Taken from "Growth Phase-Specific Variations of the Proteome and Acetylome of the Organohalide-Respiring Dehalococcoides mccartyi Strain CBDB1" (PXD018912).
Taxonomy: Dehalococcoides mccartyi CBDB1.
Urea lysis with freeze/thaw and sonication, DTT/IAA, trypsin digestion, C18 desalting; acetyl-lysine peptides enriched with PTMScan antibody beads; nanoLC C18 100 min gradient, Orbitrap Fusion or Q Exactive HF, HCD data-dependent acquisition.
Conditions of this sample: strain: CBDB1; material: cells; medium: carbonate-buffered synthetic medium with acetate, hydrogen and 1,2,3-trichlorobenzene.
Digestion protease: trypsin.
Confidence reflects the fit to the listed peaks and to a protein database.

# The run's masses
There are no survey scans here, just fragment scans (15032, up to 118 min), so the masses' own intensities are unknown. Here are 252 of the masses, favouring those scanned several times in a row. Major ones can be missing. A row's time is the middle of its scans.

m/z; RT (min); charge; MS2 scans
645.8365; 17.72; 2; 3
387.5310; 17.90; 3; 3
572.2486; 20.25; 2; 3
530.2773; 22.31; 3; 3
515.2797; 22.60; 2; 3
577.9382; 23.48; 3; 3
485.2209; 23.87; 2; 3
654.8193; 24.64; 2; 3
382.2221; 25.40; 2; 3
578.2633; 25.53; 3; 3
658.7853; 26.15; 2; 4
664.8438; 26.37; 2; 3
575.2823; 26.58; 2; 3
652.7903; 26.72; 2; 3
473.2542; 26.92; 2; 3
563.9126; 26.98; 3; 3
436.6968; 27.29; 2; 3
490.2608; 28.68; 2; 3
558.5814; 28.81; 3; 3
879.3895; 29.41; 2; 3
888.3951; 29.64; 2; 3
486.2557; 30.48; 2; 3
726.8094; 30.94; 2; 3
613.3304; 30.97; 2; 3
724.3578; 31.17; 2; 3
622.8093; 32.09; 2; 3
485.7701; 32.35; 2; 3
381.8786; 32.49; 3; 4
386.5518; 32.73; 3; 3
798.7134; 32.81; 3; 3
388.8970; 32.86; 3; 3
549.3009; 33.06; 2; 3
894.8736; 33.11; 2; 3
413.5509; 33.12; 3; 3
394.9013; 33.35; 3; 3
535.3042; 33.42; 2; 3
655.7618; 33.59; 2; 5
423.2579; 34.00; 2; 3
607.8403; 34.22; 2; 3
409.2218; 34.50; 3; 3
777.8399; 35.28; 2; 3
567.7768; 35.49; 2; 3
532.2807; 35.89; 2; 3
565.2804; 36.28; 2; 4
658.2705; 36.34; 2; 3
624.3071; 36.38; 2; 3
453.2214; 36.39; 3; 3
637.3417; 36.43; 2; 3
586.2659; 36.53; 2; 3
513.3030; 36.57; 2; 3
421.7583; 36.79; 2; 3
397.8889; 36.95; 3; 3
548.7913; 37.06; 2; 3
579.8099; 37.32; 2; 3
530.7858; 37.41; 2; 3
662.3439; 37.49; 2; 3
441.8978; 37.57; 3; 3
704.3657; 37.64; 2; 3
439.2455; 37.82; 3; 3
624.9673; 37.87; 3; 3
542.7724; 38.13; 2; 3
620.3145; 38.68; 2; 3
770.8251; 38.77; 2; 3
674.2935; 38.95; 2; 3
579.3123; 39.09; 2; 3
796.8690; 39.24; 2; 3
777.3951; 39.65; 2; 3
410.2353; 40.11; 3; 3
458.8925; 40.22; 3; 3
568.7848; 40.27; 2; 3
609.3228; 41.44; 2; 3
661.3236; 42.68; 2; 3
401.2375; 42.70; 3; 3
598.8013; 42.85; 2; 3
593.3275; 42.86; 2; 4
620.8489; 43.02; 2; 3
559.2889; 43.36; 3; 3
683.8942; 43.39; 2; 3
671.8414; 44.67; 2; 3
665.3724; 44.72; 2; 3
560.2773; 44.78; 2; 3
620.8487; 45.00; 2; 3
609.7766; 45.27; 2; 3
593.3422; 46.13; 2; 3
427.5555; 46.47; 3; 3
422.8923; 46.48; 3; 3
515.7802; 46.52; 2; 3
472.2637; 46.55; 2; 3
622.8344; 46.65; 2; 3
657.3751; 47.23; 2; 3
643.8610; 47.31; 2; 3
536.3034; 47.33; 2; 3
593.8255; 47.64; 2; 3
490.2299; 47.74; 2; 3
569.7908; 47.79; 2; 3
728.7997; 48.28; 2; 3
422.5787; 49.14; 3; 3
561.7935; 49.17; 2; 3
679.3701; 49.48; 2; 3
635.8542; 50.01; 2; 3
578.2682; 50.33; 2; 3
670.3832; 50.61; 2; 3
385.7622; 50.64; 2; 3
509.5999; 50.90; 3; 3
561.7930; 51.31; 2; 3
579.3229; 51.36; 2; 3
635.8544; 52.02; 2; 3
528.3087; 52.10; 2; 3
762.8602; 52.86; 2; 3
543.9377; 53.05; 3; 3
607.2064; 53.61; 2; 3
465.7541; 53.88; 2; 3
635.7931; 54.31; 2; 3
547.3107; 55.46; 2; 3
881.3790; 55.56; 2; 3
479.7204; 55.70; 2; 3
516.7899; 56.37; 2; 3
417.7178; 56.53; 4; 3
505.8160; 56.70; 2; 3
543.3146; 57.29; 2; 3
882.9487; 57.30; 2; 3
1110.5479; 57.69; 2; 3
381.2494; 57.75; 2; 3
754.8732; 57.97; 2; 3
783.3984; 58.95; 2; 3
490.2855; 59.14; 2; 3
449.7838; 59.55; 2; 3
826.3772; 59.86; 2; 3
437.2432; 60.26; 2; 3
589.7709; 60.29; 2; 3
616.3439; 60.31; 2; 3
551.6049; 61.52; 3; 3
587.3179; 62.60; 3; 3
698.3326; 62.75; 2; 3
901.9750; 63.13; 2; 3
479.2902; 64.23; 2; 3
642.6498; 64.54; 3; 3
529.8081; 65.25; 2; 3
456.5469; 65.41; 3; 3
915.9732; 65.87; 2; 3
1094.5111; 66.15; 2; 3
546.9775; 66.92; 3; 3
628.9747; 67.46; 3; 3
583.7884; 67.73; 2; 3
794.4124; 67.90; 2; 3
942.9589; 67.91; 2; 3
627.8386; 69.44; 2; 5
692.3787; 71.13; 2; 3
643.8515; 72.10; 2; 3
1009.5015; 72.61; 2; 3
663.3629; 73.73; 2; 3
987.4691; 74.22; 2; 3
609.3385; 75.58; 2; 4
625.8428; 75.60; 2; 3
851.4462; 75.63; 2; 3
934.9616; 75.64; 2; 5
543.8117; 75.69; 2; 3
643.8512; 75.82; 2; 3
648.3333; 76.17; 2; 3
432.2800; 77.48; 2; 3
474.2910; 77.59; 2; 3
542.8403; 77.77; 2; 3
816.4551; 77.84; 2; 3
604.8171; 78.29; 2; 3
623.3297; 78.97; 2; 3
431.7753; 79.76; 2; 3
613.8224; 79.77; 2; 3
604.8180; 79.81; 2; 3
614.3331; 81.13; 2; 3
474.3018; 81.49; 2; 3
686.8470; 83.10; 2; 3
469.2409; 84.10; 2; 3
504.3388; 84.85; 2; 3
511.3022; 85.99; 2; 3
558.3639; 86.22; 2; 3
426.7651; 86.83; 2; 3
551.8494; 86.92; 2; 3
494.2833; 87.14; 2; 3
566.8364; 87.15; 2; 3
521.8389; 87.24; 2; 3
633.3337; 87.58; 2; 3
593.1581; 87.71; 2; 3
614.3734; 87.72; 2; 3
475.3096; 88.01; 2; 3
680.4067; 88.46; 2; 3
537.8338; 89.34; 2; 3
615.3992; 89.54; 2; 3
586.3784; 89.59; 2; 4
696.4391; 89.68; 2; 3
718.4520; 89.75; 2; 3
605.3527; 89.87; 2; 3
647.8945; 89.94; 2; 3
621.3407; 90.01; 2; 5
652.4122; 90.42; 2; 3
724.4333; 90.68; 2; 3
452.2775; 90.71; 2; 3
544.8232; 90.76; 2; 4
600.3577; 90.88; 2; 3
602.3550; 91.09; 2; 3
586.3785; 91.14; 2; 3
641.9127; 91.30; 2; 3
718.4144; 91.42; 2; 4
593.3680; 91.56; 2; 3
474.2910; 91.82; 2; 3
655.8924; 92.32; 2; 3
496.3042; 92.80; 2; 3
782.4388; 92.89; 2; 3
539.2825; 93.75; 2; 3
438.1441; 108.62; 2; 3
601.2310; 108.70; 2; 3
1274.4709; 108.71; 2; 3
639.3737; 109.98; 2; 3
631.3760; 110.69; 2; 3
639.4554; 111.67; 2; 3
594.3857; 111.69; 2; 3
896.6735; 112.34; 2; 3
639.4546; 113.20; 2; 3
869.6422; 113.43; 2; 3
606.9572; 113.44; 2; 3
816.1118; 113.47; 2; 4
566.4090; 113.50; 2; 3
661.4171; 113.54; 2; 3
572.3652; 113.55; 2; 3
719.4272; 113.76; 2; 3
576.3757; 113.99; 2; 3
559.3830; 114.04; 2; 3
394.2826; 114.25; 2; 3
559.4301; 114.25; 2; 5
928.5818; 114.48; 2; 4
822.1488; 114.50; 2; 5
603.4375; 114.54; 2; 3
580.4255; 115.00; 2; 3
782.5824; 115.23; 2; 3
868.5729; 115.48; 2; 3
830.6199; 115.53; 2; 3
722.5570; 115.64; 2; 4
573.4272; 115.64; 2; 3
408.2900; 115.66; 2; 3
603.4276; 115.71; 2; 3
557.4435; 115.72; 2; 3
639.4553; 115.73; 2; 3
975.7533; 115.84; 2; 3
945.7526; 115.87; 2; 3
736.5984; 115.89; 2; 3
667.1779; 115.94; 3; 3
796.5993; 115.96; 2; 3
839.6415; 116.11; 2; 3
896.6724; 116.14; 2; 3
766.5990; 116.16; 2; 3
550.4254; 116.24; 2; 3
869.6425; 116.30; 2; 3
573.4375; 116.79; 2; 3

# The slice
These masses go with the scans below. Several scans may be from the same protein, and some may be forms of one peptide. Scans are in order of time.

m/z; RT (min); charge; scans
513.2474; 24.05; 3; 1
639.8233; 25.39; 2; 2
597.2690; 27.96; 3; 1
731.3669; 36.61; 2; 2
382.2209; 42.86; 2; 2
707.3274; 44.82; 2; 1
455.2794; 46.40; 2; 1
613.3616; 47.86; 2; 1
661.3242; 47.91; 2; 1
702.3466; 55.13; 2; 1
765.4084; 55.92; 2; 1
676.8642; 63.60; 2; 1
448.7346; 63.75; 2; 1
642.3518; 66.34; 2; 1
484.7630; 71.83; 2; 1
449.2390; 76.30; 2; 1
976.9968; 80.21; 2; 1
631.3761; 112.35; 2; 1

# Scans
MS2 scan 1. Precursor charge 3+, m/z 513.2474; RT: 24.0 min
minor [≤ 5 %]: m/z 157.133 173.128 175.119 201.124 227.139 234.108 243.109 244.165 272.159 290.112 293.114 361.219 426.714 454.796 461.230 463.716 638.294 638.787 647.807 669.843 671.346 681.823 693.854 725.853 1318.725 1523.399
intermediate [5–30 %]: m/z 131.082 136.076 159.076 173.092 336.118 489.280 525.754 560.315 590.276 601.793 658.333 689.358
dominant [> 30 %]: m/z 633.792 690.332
Peak assignments: 175.119 is y1 +R; 461.230 is y7^2; 525.754 is y8^2 +E; 590.276 is y9^2 +E; 633.792 is y10^2 +S; 690.332 is y11^2 +I; 725.853 is y12^2 +A; 159.076 is b2 +SA; 272.159 is b3 +I; 601.793 is y10-CH4SO^2; 658.333 is y11-CH4SO^2; 681.823 is y11-NH3^2; 693.854 is y12-CH4SO^2; 131.082 is a2; 244.165 is a3; 173.128 is internal-IS-CO; 201.124 is internal-IS
Candidates, best first:
  SAISEERTNEVM[+15.9949]R (0.99)

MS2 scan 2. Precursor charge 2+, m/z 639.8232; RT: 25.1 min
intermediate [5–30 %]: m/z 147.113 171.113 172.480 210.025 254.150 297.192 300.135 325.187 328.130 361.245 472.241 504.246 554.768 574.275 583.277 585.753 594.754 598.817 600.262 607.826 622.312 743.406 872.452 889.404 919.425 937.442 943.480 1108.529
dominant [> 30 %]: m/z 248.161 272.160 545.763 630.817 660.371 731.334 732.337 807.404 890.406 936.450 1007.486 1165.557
Peak assignments: 147.113 is y1 +K; 248.161 is y2 +T; 361.245 is y3 +I; 660.371 is y6 +GNQ; 807.404 is y7 +M[+15.9949]; 936.450 is y8 +E; 1007.486 is y9 +A; 504.246 is y9^2; 1108.529 is y10 +T; 554.768 is y10^2; 1165.557 is y11 +G; 583.277 is y11^2; 171.113 is b2 +LG; 272.160 is b3 +T; 472.241 is b5 +AE; 743.406 is y7-CH4SO; 872.452 is y8-CH4SO; 919.425 is y8-NH3; 943.480 is y9-CH4SO; 545.763 is y10-H2O^2; 574.275 is y11-H2O^2; 254.150 is b3-H2O; 325.187 is b4-H2O; 607.826 is prec-CH4SO^2; 630.817 is prec-H2O^2
Candidates, best first:
  LGTAEM[+15.9949]GNQITK (0.99)

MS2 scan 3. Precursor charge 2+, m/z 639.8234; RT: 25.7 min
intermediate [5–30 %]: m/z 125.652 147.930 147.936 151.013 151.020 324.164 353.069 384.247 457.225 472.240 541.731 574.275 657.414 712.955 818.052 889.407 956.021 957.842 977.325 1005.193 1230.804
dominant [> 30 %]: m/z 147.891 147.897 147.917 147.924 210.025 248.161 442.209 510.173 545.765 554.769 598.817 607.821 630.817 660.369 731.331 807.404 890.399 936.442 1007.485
The same precursor as scan 2. The peaks in common include scan 2's b5, y2, y6, y7, y8, y9 and y10^2.
Peak assignments: 248.161 is y2 +TK; 660.369 is y6; 807.404 is y7 +M[+15.9949]; 936.442 is y8 +E; 1007.485 is y9 +A; 554.769 is y10^2 +T; 472.240 is b5; 545.765 is y10-H2O^2; 574.275 is y11-H2O^2; 607.821 is prec-CH4SO^2; 630.817 is prec-H2O^2
Candidates, best first:
  LGTAEM[+15.9949]GNQITK (0.99)

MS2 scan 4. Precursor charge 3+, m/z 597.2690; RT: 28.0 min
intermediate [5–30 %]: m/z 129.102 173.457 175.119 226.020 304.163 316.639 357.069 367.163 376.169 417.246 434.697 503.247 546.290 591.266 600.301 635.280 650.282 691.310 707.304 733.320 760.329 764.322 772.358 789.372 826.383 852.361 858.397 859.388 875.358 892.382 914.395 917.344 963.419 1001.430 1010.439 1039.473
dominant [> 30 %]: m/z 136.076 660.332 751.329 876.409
Peak assignments: 175.119 is y1 +R; 304.163 is y2 +E; 417.246 is y3 +I; 546.290 is y4 +E; 660.332 is y5 +N; 789.372 is y6 +E; 876.409 is y7 +S; 1039.473 is y8 +Y; 503.247 is b5; 650.282 is b6 +M[+15.9949]; 751.329 is b7 +T; 376.169 is b7^2; 914.395 is b8 +Y; 1001.430 is b9 +S; 858.397 is y7-H2O; 859.388 is y7-NH3; 635.280 is y10-H2O^2; 316.639 is b6-H2O^2; 733.320 is b7-H2O; 367.163 is b7-H2O^2; 591.266 is prec-H2O^3; 136.076 is imm. Y
Candidates, best first:
  KATDSM[+15.9949]TYSENEIER (0.99)

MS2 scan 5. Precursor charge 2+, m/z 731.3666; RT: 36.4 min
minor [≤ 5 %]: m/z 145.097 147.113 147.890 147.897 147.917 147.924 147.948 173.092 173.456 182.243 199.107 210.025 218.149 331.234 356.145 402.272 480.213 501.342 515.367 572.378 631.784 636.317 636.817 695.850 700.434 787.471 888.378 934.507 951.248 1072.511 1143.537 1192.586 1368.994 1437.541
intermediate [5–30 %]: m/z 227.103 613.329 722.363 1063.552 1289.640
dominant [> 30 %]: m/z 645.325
Peak assignments: 147.113 is y1 +K; 218.149 is y2 +A; 331.234 is y3 +L; 402.272 is y4 +A; 501.342 is y5 +V; 572.378 is y6 +A; 700.434 is y7 +Q; 787.471 is y8 +S; 934.507 is y9 +M[+15.9949]; 1063.552 is y10 +E; 1192.586 is y11 +E; 1289.640 is y12 +P; 645.325 is y12^2; 695.850 is y13^2 +T; 173.092 is b2 +AT; 613.329 is y12-CH4SO^2; 636.317 is y12-H2O^2; 636.817 is y12-NH3^2; 145.097 is a2; 722.363 is prec-H2O^2; 199.107 is internal-TP; 227.103 is internal-PE; 356.145 is internal-PEE
Candidates, best first:
  ATPEEM[+15.9949]SQAVALAK (0.99)

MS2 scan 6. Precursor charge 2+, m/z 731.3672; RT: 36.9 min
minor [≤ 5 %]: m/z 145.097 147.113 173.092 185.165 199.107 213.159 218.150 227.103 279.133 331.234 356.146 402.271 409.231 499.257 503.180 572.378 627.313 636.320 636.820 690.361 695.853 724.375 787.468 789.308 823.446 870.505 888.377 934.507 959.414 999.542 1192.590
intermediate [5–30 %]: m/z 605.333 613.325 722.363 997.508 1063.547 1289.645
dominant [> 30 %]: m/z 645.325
Same precursor as scan 5. Recurring here: scan 5's y6, y8, y9, y10, y11, y12, y12^2 and y13^2.
Peak assignments: 147.113 is y1 +K; 218.150 is y2 +A; 331.234 is y3 +L; 402.271 is y4 +A; 572.378 is y6 +AV; 787.468 is y8 +SQ; 934.507 is y9 +M[+15.9949]; 1063.547 is y10 +E; 1192.590 is y11 +E; 1289.645 is y12 +P; 645.325 is y12^2; 695.853 is y13^2 +T; 173.092 is b2 +AT; 870.505 is y9-CH4SO; 999.542 is y10-CH4SO; 613.325 is y12-CH4SO^2; 636.320 is y12-H2O^2; 145.097 is a2; 722.363 is prec-H2O^2; 199.107 is internal-TP; 227.103 is internal-PE; 356.146 is internal-PEE; 503.180 is internal-PEEM[+15.9949]; 636.820 is y12-H2O^2 isotope
Candidates, best first:
  ATPEEM[+15.9949]SQAVALAK (0.99)

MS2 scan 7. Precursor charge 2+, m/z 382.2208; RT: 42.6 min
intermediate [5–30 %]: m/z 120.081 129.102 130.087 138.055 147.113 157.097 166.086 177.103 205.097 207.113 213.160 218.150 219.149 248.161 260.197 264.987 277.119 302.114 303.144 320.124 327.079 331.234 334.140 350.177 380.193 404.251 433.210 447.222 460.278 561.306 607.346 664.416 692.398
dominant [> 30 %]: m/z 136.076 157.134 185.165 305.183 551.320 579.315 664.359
Peak assignments: 147.113 is y1 +K; 218.150 is y2 +A; 331.234 is y3 +L; 460.278 is y4 +E; 607.346 is y5 +F; 157.097 is b2 +VG; 433.210 is b4 +FE; 130.087 is y1-NH3; 129.102 is a2; 334.140 is internal-GFE; 447.222 is internal-GFEL; 120.081 is imm. F
Candidates, best first:
  VGFELAK (0.98)

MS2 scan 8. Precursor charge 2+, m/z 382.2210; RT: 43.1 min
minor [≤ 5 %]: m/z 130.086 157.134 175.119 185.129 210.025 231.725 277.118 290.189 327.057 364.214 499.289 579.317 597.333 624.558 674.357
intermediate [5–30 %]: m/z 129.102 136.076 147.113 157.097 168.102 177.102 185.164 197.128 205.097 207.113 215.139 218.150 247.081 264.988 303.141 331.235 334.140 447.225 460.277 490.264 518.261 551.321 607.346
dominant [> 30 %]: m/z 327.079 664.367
Same precursor as scan 7. Recurring here: that scan's b2, y1, y2, y3, y4 and y5.
Peak assignments: 147.113 is y1 +K; 218.150 is y2 +A; 331.235 is y3 +L; 460.277 is y4 +E; 607.346 is y5 +F; 664.367 is y6 +G; 157.097 is b2 +VG; 130.086 is y1-NH3; 129.102 is a2; 157.134 is internal-LA-CO; 177.102 is internal-GF-CO; 185.129 is internal-LA; 205.097 is internal-GF; 277.118 is internal-FE; 334.140 is internal-GFE; 447.225 is internal-GFEL
Candidates, best first:
  VGFELAK (0.98)

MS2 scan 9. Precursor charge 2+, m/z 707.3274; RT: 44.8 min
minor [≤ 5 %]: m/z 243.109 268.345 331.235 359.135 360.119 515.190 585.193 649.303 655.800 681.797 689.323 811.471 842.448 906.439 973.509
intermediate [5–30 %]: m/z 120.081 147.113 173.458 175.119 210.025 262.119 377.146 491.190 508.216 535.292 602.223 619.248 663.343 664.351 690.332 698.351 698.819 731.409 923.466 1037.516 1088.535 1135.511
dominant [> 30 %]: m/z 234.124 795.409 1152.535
Peak assignments: 147.113 is y1 +K; 331.235 is y3 +AI; 535.292 is y5 +GM[+15.9949]; 698.351 is y6 +Y; 795.409 is y7 +P; 923.466 is y8 +Q; 1037.516 is y9 +N; 1152.535 is y10 +D; 262.119 is b2 +NF; 377.146 is b3 +D; 491.190 is b4 +N; 619.248 is b5 +Q; 731.409 is y7-CH4SO; 906.439 is y8-NH3; 973.509 is y9-CH4SO; 1088.535 is y10-CH4SO; 1135.511 is y10-NH3; 359.135 is b3-H2O; 360.119 is b3-NH3; 602.223 is b5-NH3; 234.124 is a2; 698.819 is prec-NH3^2; 243.109 is internal-NQ; 649.303 is internal-PYGM[+15.9949]AI; 120.081 is imm. F
Candidates, best first:
  NFDNQPYGM[+15.9949]AIK (0.99)

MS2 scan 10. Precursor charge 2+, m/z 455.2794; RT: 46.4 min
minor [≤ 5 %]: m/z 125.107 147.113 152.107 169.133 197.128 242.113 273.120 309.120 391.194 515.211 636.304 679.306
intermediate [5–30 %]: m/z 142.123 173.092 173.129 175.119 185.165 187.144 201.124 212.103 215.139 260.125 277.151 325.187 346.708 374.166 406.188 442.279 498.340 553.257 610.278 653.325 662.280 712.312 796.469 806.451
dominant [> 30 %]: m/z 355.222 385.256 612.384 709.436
Peak assignments: 175.119 is y1 +R; 385.256 is y3 +PL; 498.340 is y4 +I; 612.384 is y5 +N; 709.436 is y6 +P; 355.222 is y6^2; 796.469 is y7 +S; 201.124 is b2 +LS; 346.708 is y6-NH3^2; 173.129 is a2; 212.103 is internal-PN; 325.187 is internal-PNI
Candidates, best first:
  LSPNIPLR (0.99)

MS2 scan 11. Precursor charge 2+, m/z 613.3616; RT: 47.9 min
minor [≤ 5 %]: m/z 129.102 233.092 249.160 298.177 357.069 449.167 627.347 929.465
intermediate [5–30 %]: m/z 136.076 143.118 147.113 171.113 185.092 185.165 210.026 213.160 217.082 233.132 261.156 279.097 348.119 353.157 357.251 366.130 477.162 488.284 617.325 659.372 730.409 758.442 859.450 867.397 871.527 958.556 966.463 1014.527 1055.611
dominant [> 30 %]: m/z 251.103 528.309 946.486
Peak assignments: 147.113 is y1 +K; 357.251 is y3 +PI; 659.372 is y6 +NST; 758.442 is y7 +V; 871.527 is y8 +L; 958.556 is y9 +S; 1055.611 is y10 +P; 528.309 is y10^2; 171.113 is b2 +VA; 129.102 is y1-H2O; 143.118 is a2; 298.177 is internal-PSL
Candidates, best first:
  VAPSLVNSTPIK (0.99)
Another precursor seems to contribute: DYSEIENINK (2+), giving 261.156 is y2; 279.097 is b2; 366.130 is b3; 488.284 is y4; 617.325 is y5; 730.409 is y6; 859.450 is y7; 946.486 is y8

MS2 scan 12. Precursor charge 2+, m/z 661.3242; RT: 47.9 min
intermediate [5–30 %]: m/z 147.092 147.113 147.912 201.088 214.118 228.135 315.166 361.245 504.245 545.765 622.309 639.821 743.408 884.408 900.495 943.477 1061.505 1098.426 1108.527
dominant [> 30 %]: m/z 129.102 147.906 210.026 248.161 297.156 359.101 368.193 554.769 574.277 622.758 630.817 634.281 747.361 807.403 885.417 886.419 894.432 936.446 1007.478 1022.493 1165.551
Against scan 3, the neutral mass is about 43.00 Da heavier. Recurring here: that scan's y2, y7, y8, y9 and y10^2.
Peak assignments: 147.113 is y1 +K; 248.161 is y2 +T; 361.245 is y3 +I; 807.403 is y7; 936.446 is y8 +E; 1007.478 is y9 +A; 504.245 is y9^2; 1108.527 is y10 +T; 554.769 is y10^2; 1165.551 is y11 +G; 214.118 is b2 +[+43.0058]-LG; 315.166 is b3 +T; 743.408 is y7-CH4SO; 545.765 is y10-H2O^2; 574.277 is y11-H2O^2; 297.156 is b3-H2O; 368.193 is b4-H2O; 129.102 is a1; 201.088 is internal-AE
Candidates, best first:
  [+43.0058]-LGTAEM[+15.9949]GNQITK (0.85)
  none of these (0.15)

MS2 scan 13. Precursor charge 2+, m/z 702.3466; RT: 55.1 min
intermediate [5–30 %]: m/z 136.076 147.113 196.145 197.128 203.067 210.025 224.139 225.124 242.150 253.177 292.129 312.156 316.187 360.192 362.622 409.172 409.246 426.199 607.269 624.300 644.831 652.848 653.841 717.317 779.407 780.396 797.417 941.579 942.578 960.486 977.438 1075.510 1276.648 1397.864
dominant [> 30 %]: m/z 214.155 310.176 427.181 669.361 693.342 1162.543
Peak assignments: 147.113 is y1 +K; 310.176 is y2 +Y; 409.246 is y3 +V; 669.361 is y5 +PY; 797.417 is y6 +Q; 960.486 is y7 +Y; 1075.510 is y8 +D; 1162.543 is y9 +S; 242.150 is b2 +QL; 607.269 is b5 +SDY; 780.396 is y6-NH3; 224.139 is b2-H2O; 225.124 is b2-NH3; 312.156 is b3-NH3; 426.199 is b4-H2O; 427.181 is b4-NH3; 717.317 is b6-H2O; 977.438 is b8-H2O; 214.155 is a2; 693.342 is prec-H2O^2; 203.067 is internal-SD; 292.129 is internal-YQ; 360.192 is internal-PYV; 136.076 is imm. Y
Candidates, best first:
  QLSDYQPYVYK (0.99)

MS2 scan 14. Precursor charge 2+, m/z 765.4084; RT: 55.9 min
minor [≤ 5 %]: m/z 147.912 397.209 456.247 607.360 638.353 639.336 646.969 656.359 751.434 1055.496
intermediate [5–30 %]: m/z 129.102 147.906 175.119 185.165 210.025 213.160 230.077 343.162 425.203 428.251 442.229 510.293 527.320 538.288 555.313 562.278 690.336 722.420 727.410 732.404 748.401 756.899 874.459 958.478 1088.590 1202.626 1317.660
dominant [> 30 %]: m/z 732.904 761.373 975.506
Peak assignments: 175.119 is y1 +R; 562.278 is y4 +C[+57.0215]QV; 690.336 is y5 +Q; 761.373 is y6 +A; 874.459 is y7 +L; 975.506 is y8 +T; 1088.590 is y9 +I; 1202.626 is y10 +N; 1317.660 is y11 +D; 213.160 is b2 +VI; 442.229 is b4 +DN; 555.313 is b5 +I; 656.359 is b6 +T; 958.478 is y8-NH3; 425.203 is b4-NH3; 538.288 is b5-NH3; 638.353 is b6-H2O; 639.336 is b6-NH3; 751.434 is b7-H2O; 185.165 is a2; 527.320 is a5; 756.899 is prec-NH3^2; 230.077 is internal-DN; 343.162 is internal-IDN; 456.247 is internal-IDNI
Candidates, best first:
  VIDNITLAQC[+57.0215]QVR (0.99)

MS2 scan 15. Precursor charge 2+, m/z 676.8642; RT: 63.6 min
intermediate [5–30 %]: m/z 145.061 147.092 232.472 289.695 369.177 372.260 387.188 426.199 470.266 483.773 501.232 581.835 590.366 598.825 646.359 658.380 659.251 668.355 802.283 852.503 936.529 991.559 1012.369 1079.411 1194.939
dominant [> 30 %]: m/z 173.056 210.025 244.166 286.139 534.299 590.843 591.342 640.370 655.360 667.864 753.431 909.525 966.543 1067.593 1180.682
Peak assignments: 244.166 is y2 +PK; 372.260 is y3 +K; 590.366 is y5 +FA; 753.431 is y6 +Y; 852.503 is y7 +V; 909.525 is y8 +G; 966.543 is y9 +G; 483.773 is y9^2; 1067.593 is y10 +T; 534.299 is y10^2; 1180.682 is y11 +L; 590.843 is y11^2; 173.056 is b1 +[+43.0058]-E; 286.139 is b2 +L; 387.188 is b3 +T; 501.232 is b5 +GG; 581.835 is y11-H2O^2; 369.177 is b3-H2O; 426.199 is b4-H2O; 145.061 is a1; 667.864 is prec-H2O^2; 668.355 is prec-NH3^2; 591.342 is y11^2 isotope
Candidates, best first:
  [+43.0058]-ELTGGVYFAKPK (0.90)

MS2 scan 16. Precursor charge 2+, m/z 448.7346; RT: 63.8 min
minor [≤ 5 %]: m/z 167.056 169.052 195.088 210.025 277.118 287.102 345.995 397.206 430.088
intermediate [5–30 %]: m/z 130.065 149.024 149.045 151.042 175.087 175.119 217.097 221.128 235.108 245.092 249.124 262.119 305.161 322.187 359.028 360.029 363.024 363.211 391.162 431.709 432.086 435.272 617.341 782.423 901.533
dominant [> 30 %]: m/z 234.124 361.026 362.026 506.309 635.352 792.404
Peak assignments: 175.119 is y1 +R; 322.187 is y2 +F; 435.272 is y3 +I; 506.309 is y4 +A; 635.352 is y5 +E; 782.423 is y6 +F; 262.119 is b2 +NF; 391.162 is b3 +E; 305.161 is y2-NH3; 617.341 is y5-H2O; 245.092 is b2-NH3; 234.124 is a2; 249.124 is internal-FE-CO; 277.118 is internal-FE
Candidates, best first:
  NFEAIFR (0.99)

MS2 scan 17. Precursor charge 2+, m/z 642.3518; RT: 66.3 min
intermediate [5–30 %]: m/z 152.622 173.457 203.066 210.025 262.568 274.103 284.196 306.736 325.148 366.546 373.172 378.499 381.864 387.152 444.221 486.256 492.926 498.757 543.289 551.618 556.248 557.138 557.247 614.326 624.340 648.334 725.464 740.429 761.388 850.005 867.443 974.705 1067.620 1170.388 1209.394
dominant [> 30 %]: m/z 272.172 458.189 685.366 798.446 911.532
Peak assignments: 272.172 is y2 +PR; 444.221 is y4 +GD; 543.289 is y5 +V; 614.326 is y6 +A; 685.366 is y7 +A; 798.446 is y8 +L; 911.532 is y9 +L; 203.066 is b2 +SD; 274.103 is b3 +A; 373.172 is b4 +V; 486.256 is b5 +L; 284.196 is internal-AVL
Candidates, best first:
  SDAVLLAAVGDPR (0.99)

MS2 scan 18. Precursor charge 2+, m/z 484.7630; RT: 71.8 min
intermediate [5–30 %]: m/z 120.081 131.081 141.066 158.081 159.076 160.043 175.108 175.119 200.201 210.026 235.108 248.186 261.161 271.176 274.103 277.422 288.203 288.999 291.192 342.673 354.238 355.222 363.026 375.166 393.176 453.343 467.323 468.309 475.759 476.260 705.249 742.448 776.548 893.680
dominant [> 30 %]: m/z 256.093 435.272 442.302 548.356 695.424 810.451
Peak assignments: 175.119 is y1 +R; 288.203 is y2 +I; 435.272 is y3 +F; 548.356 is y4 +I; 695.424 is y5 +F; 810.451 is y6 +D; 159.076 is b2 +GT; 274.103 is b3 +D; 271.176 is y2-NH3; 141.066 is b2-H2O; 256.093 is b3-H2O; 131.081 is a2; 475.759 is prec-H2O^2; 261.161 is internal-FI; 120.081 is imm. F
Candidates, best first:
  GTDFIFIR (0.99)

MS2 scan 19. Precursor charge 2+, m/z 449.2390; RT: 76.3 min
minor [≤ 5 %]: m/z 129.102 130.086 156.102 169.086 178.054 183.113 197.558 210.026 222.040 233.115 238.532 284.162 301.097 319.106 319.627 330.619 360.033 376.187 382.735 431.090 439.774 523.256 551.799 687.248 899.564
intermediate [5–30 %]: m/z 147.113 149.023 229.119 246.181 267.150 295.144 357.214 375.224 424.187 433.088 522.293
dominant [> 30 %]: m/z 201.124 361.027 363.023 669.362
Peak assignments: 147.113 is y1 +K; 246.181 is y2 +V; 375.224 is y3 +E; 522.293 is y4 +F; 669.362 is y5 +F; 229.119 is b2 +DL; 376.187 is b3 +F; 523.256 is b4 +F; 129.102 is y1-H2O; 130.086 is y1-NH3; 357.214 is y3-H2O; 201.124 is a2; 267.150 is internal-FF-CO; 295.144 is internal-FF; 424.187 is internal-FFE
Candidates, best first:
  DLFFEVK (0.90)

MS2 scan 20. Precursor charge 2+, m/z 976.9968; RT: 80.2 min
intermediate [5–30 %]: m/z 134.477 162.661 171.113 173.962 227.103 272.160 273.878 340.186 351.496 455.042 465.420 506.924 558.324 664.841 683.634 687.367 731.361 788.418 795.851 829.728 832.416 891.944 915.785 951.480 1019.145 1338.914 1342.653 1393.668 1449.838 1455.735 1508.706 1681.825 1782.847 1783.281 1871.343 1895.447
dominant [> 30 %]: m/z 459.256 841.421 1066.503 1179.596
Peak assignments: 459.256 is y4; 558.324 is y5 +V; 687.367 is y6 +E; 788.418 is y7 +T; 951.480 is y8 +Y; 1066.503 is y9 +D; 1179.596 is y10 +L; 1342.653 is y11 +Y; 1455.735 is y12 +L; 1681.825 is y14 +PE; 841.421 is y14^2; 891.944 is y15^2 +T; 171.113 is b2 +AV; 272.160 is b3 +T; 832.416 is y14-H2O^2; 227.103 is internal-PE; 340.186 is internal-PEL; 731.361 is internal-PELYLD
Candidates, best first:
  AVTPELYLDYTEVPNTK (0.99)

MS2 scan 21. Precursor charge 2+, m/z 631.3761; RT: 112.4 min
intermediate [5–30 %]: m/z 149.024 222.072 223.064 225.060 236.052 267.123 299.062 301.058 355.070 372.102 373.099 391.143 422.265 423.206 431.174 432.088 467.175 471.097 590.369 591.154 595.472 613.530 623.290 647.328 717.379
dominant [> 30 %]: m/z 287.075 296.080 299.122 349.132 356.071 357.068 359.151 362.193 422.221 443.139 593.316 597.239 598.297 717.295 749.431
Peak assignments: nothing assigned
Candidates, best first: none found

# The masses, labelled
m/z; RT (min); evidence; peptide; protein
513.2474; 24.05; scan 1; SAISEERTNEVM[+15.9949]R; cbdbA9
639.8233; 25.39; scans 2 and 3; LGTAEM[+15.9949]GNQITK; leuB
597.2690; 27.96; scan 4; KATDSM[+15.9949]TYSENEIER; leuB
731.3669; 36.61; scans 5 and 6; ATPEEM[+15.9949]SQAVALAK; rdhI
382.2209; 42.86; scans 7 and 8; VGFELAK; leuB
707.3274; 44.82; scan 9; NFDNQPYGM[+15.9949]AIK; cbdbA9
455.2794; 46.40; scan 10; LSPNIPLR; rdhI
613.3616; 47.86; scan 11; VAPSLVNSTPIK; leuB
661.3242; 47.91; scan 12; [+43.0058]-LGTAEM[+15.9949]GNQITK; leuB
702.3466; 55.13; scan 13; QLSDYQPYVYK; cbdbA9
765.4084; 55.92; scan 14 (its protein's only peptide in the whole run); VIDNITLAQC[+57.0215]QVR; cbdbA369 (rests on one peptide)
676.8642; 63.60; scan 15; [+43.0058]-ELTGGVYFAKPK; leuB
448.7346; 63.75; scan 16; NFEAIFR; rdhI
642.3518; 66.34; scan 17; SDAVLLAAVGDPR; leuB
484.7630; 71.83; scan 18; GTDFIFIR; leuB
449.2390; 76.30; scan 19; DLFFEVK; rdhI
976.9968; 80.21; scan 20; AVTPELYLDYTEVPNTK; rdhI
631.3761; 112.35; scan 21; unlabelled; -

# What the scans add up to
- Scans 1, 9 and 13: 3 peptides of Saccharopine dehydrogenase NADP binding domain-containing protein (cbdbA9, A0A916KLF9). These scans cover residues 170-193 and 286-297 of its 387 residues.
- Scans 2, 3, 4, 7, 8, 11, 12, 15, 17 and 18: 7 peptides of 3-isopropylmalate dehydrogenase (leuB, Q3ZXI7). These scans cover residues 66-78, 110-121, 127-146, 157-171, 175-181 and 350-361 of its 365 residues.
- Scans 5, 6, 10, 16, 19 and 20: 5 peptides of Radical SAM domain protein (rdhI, A0A916KMQ6). These scans cover residues 152-168, 172-178, 209-216, 231-244 and 264-270 of its 273 residues.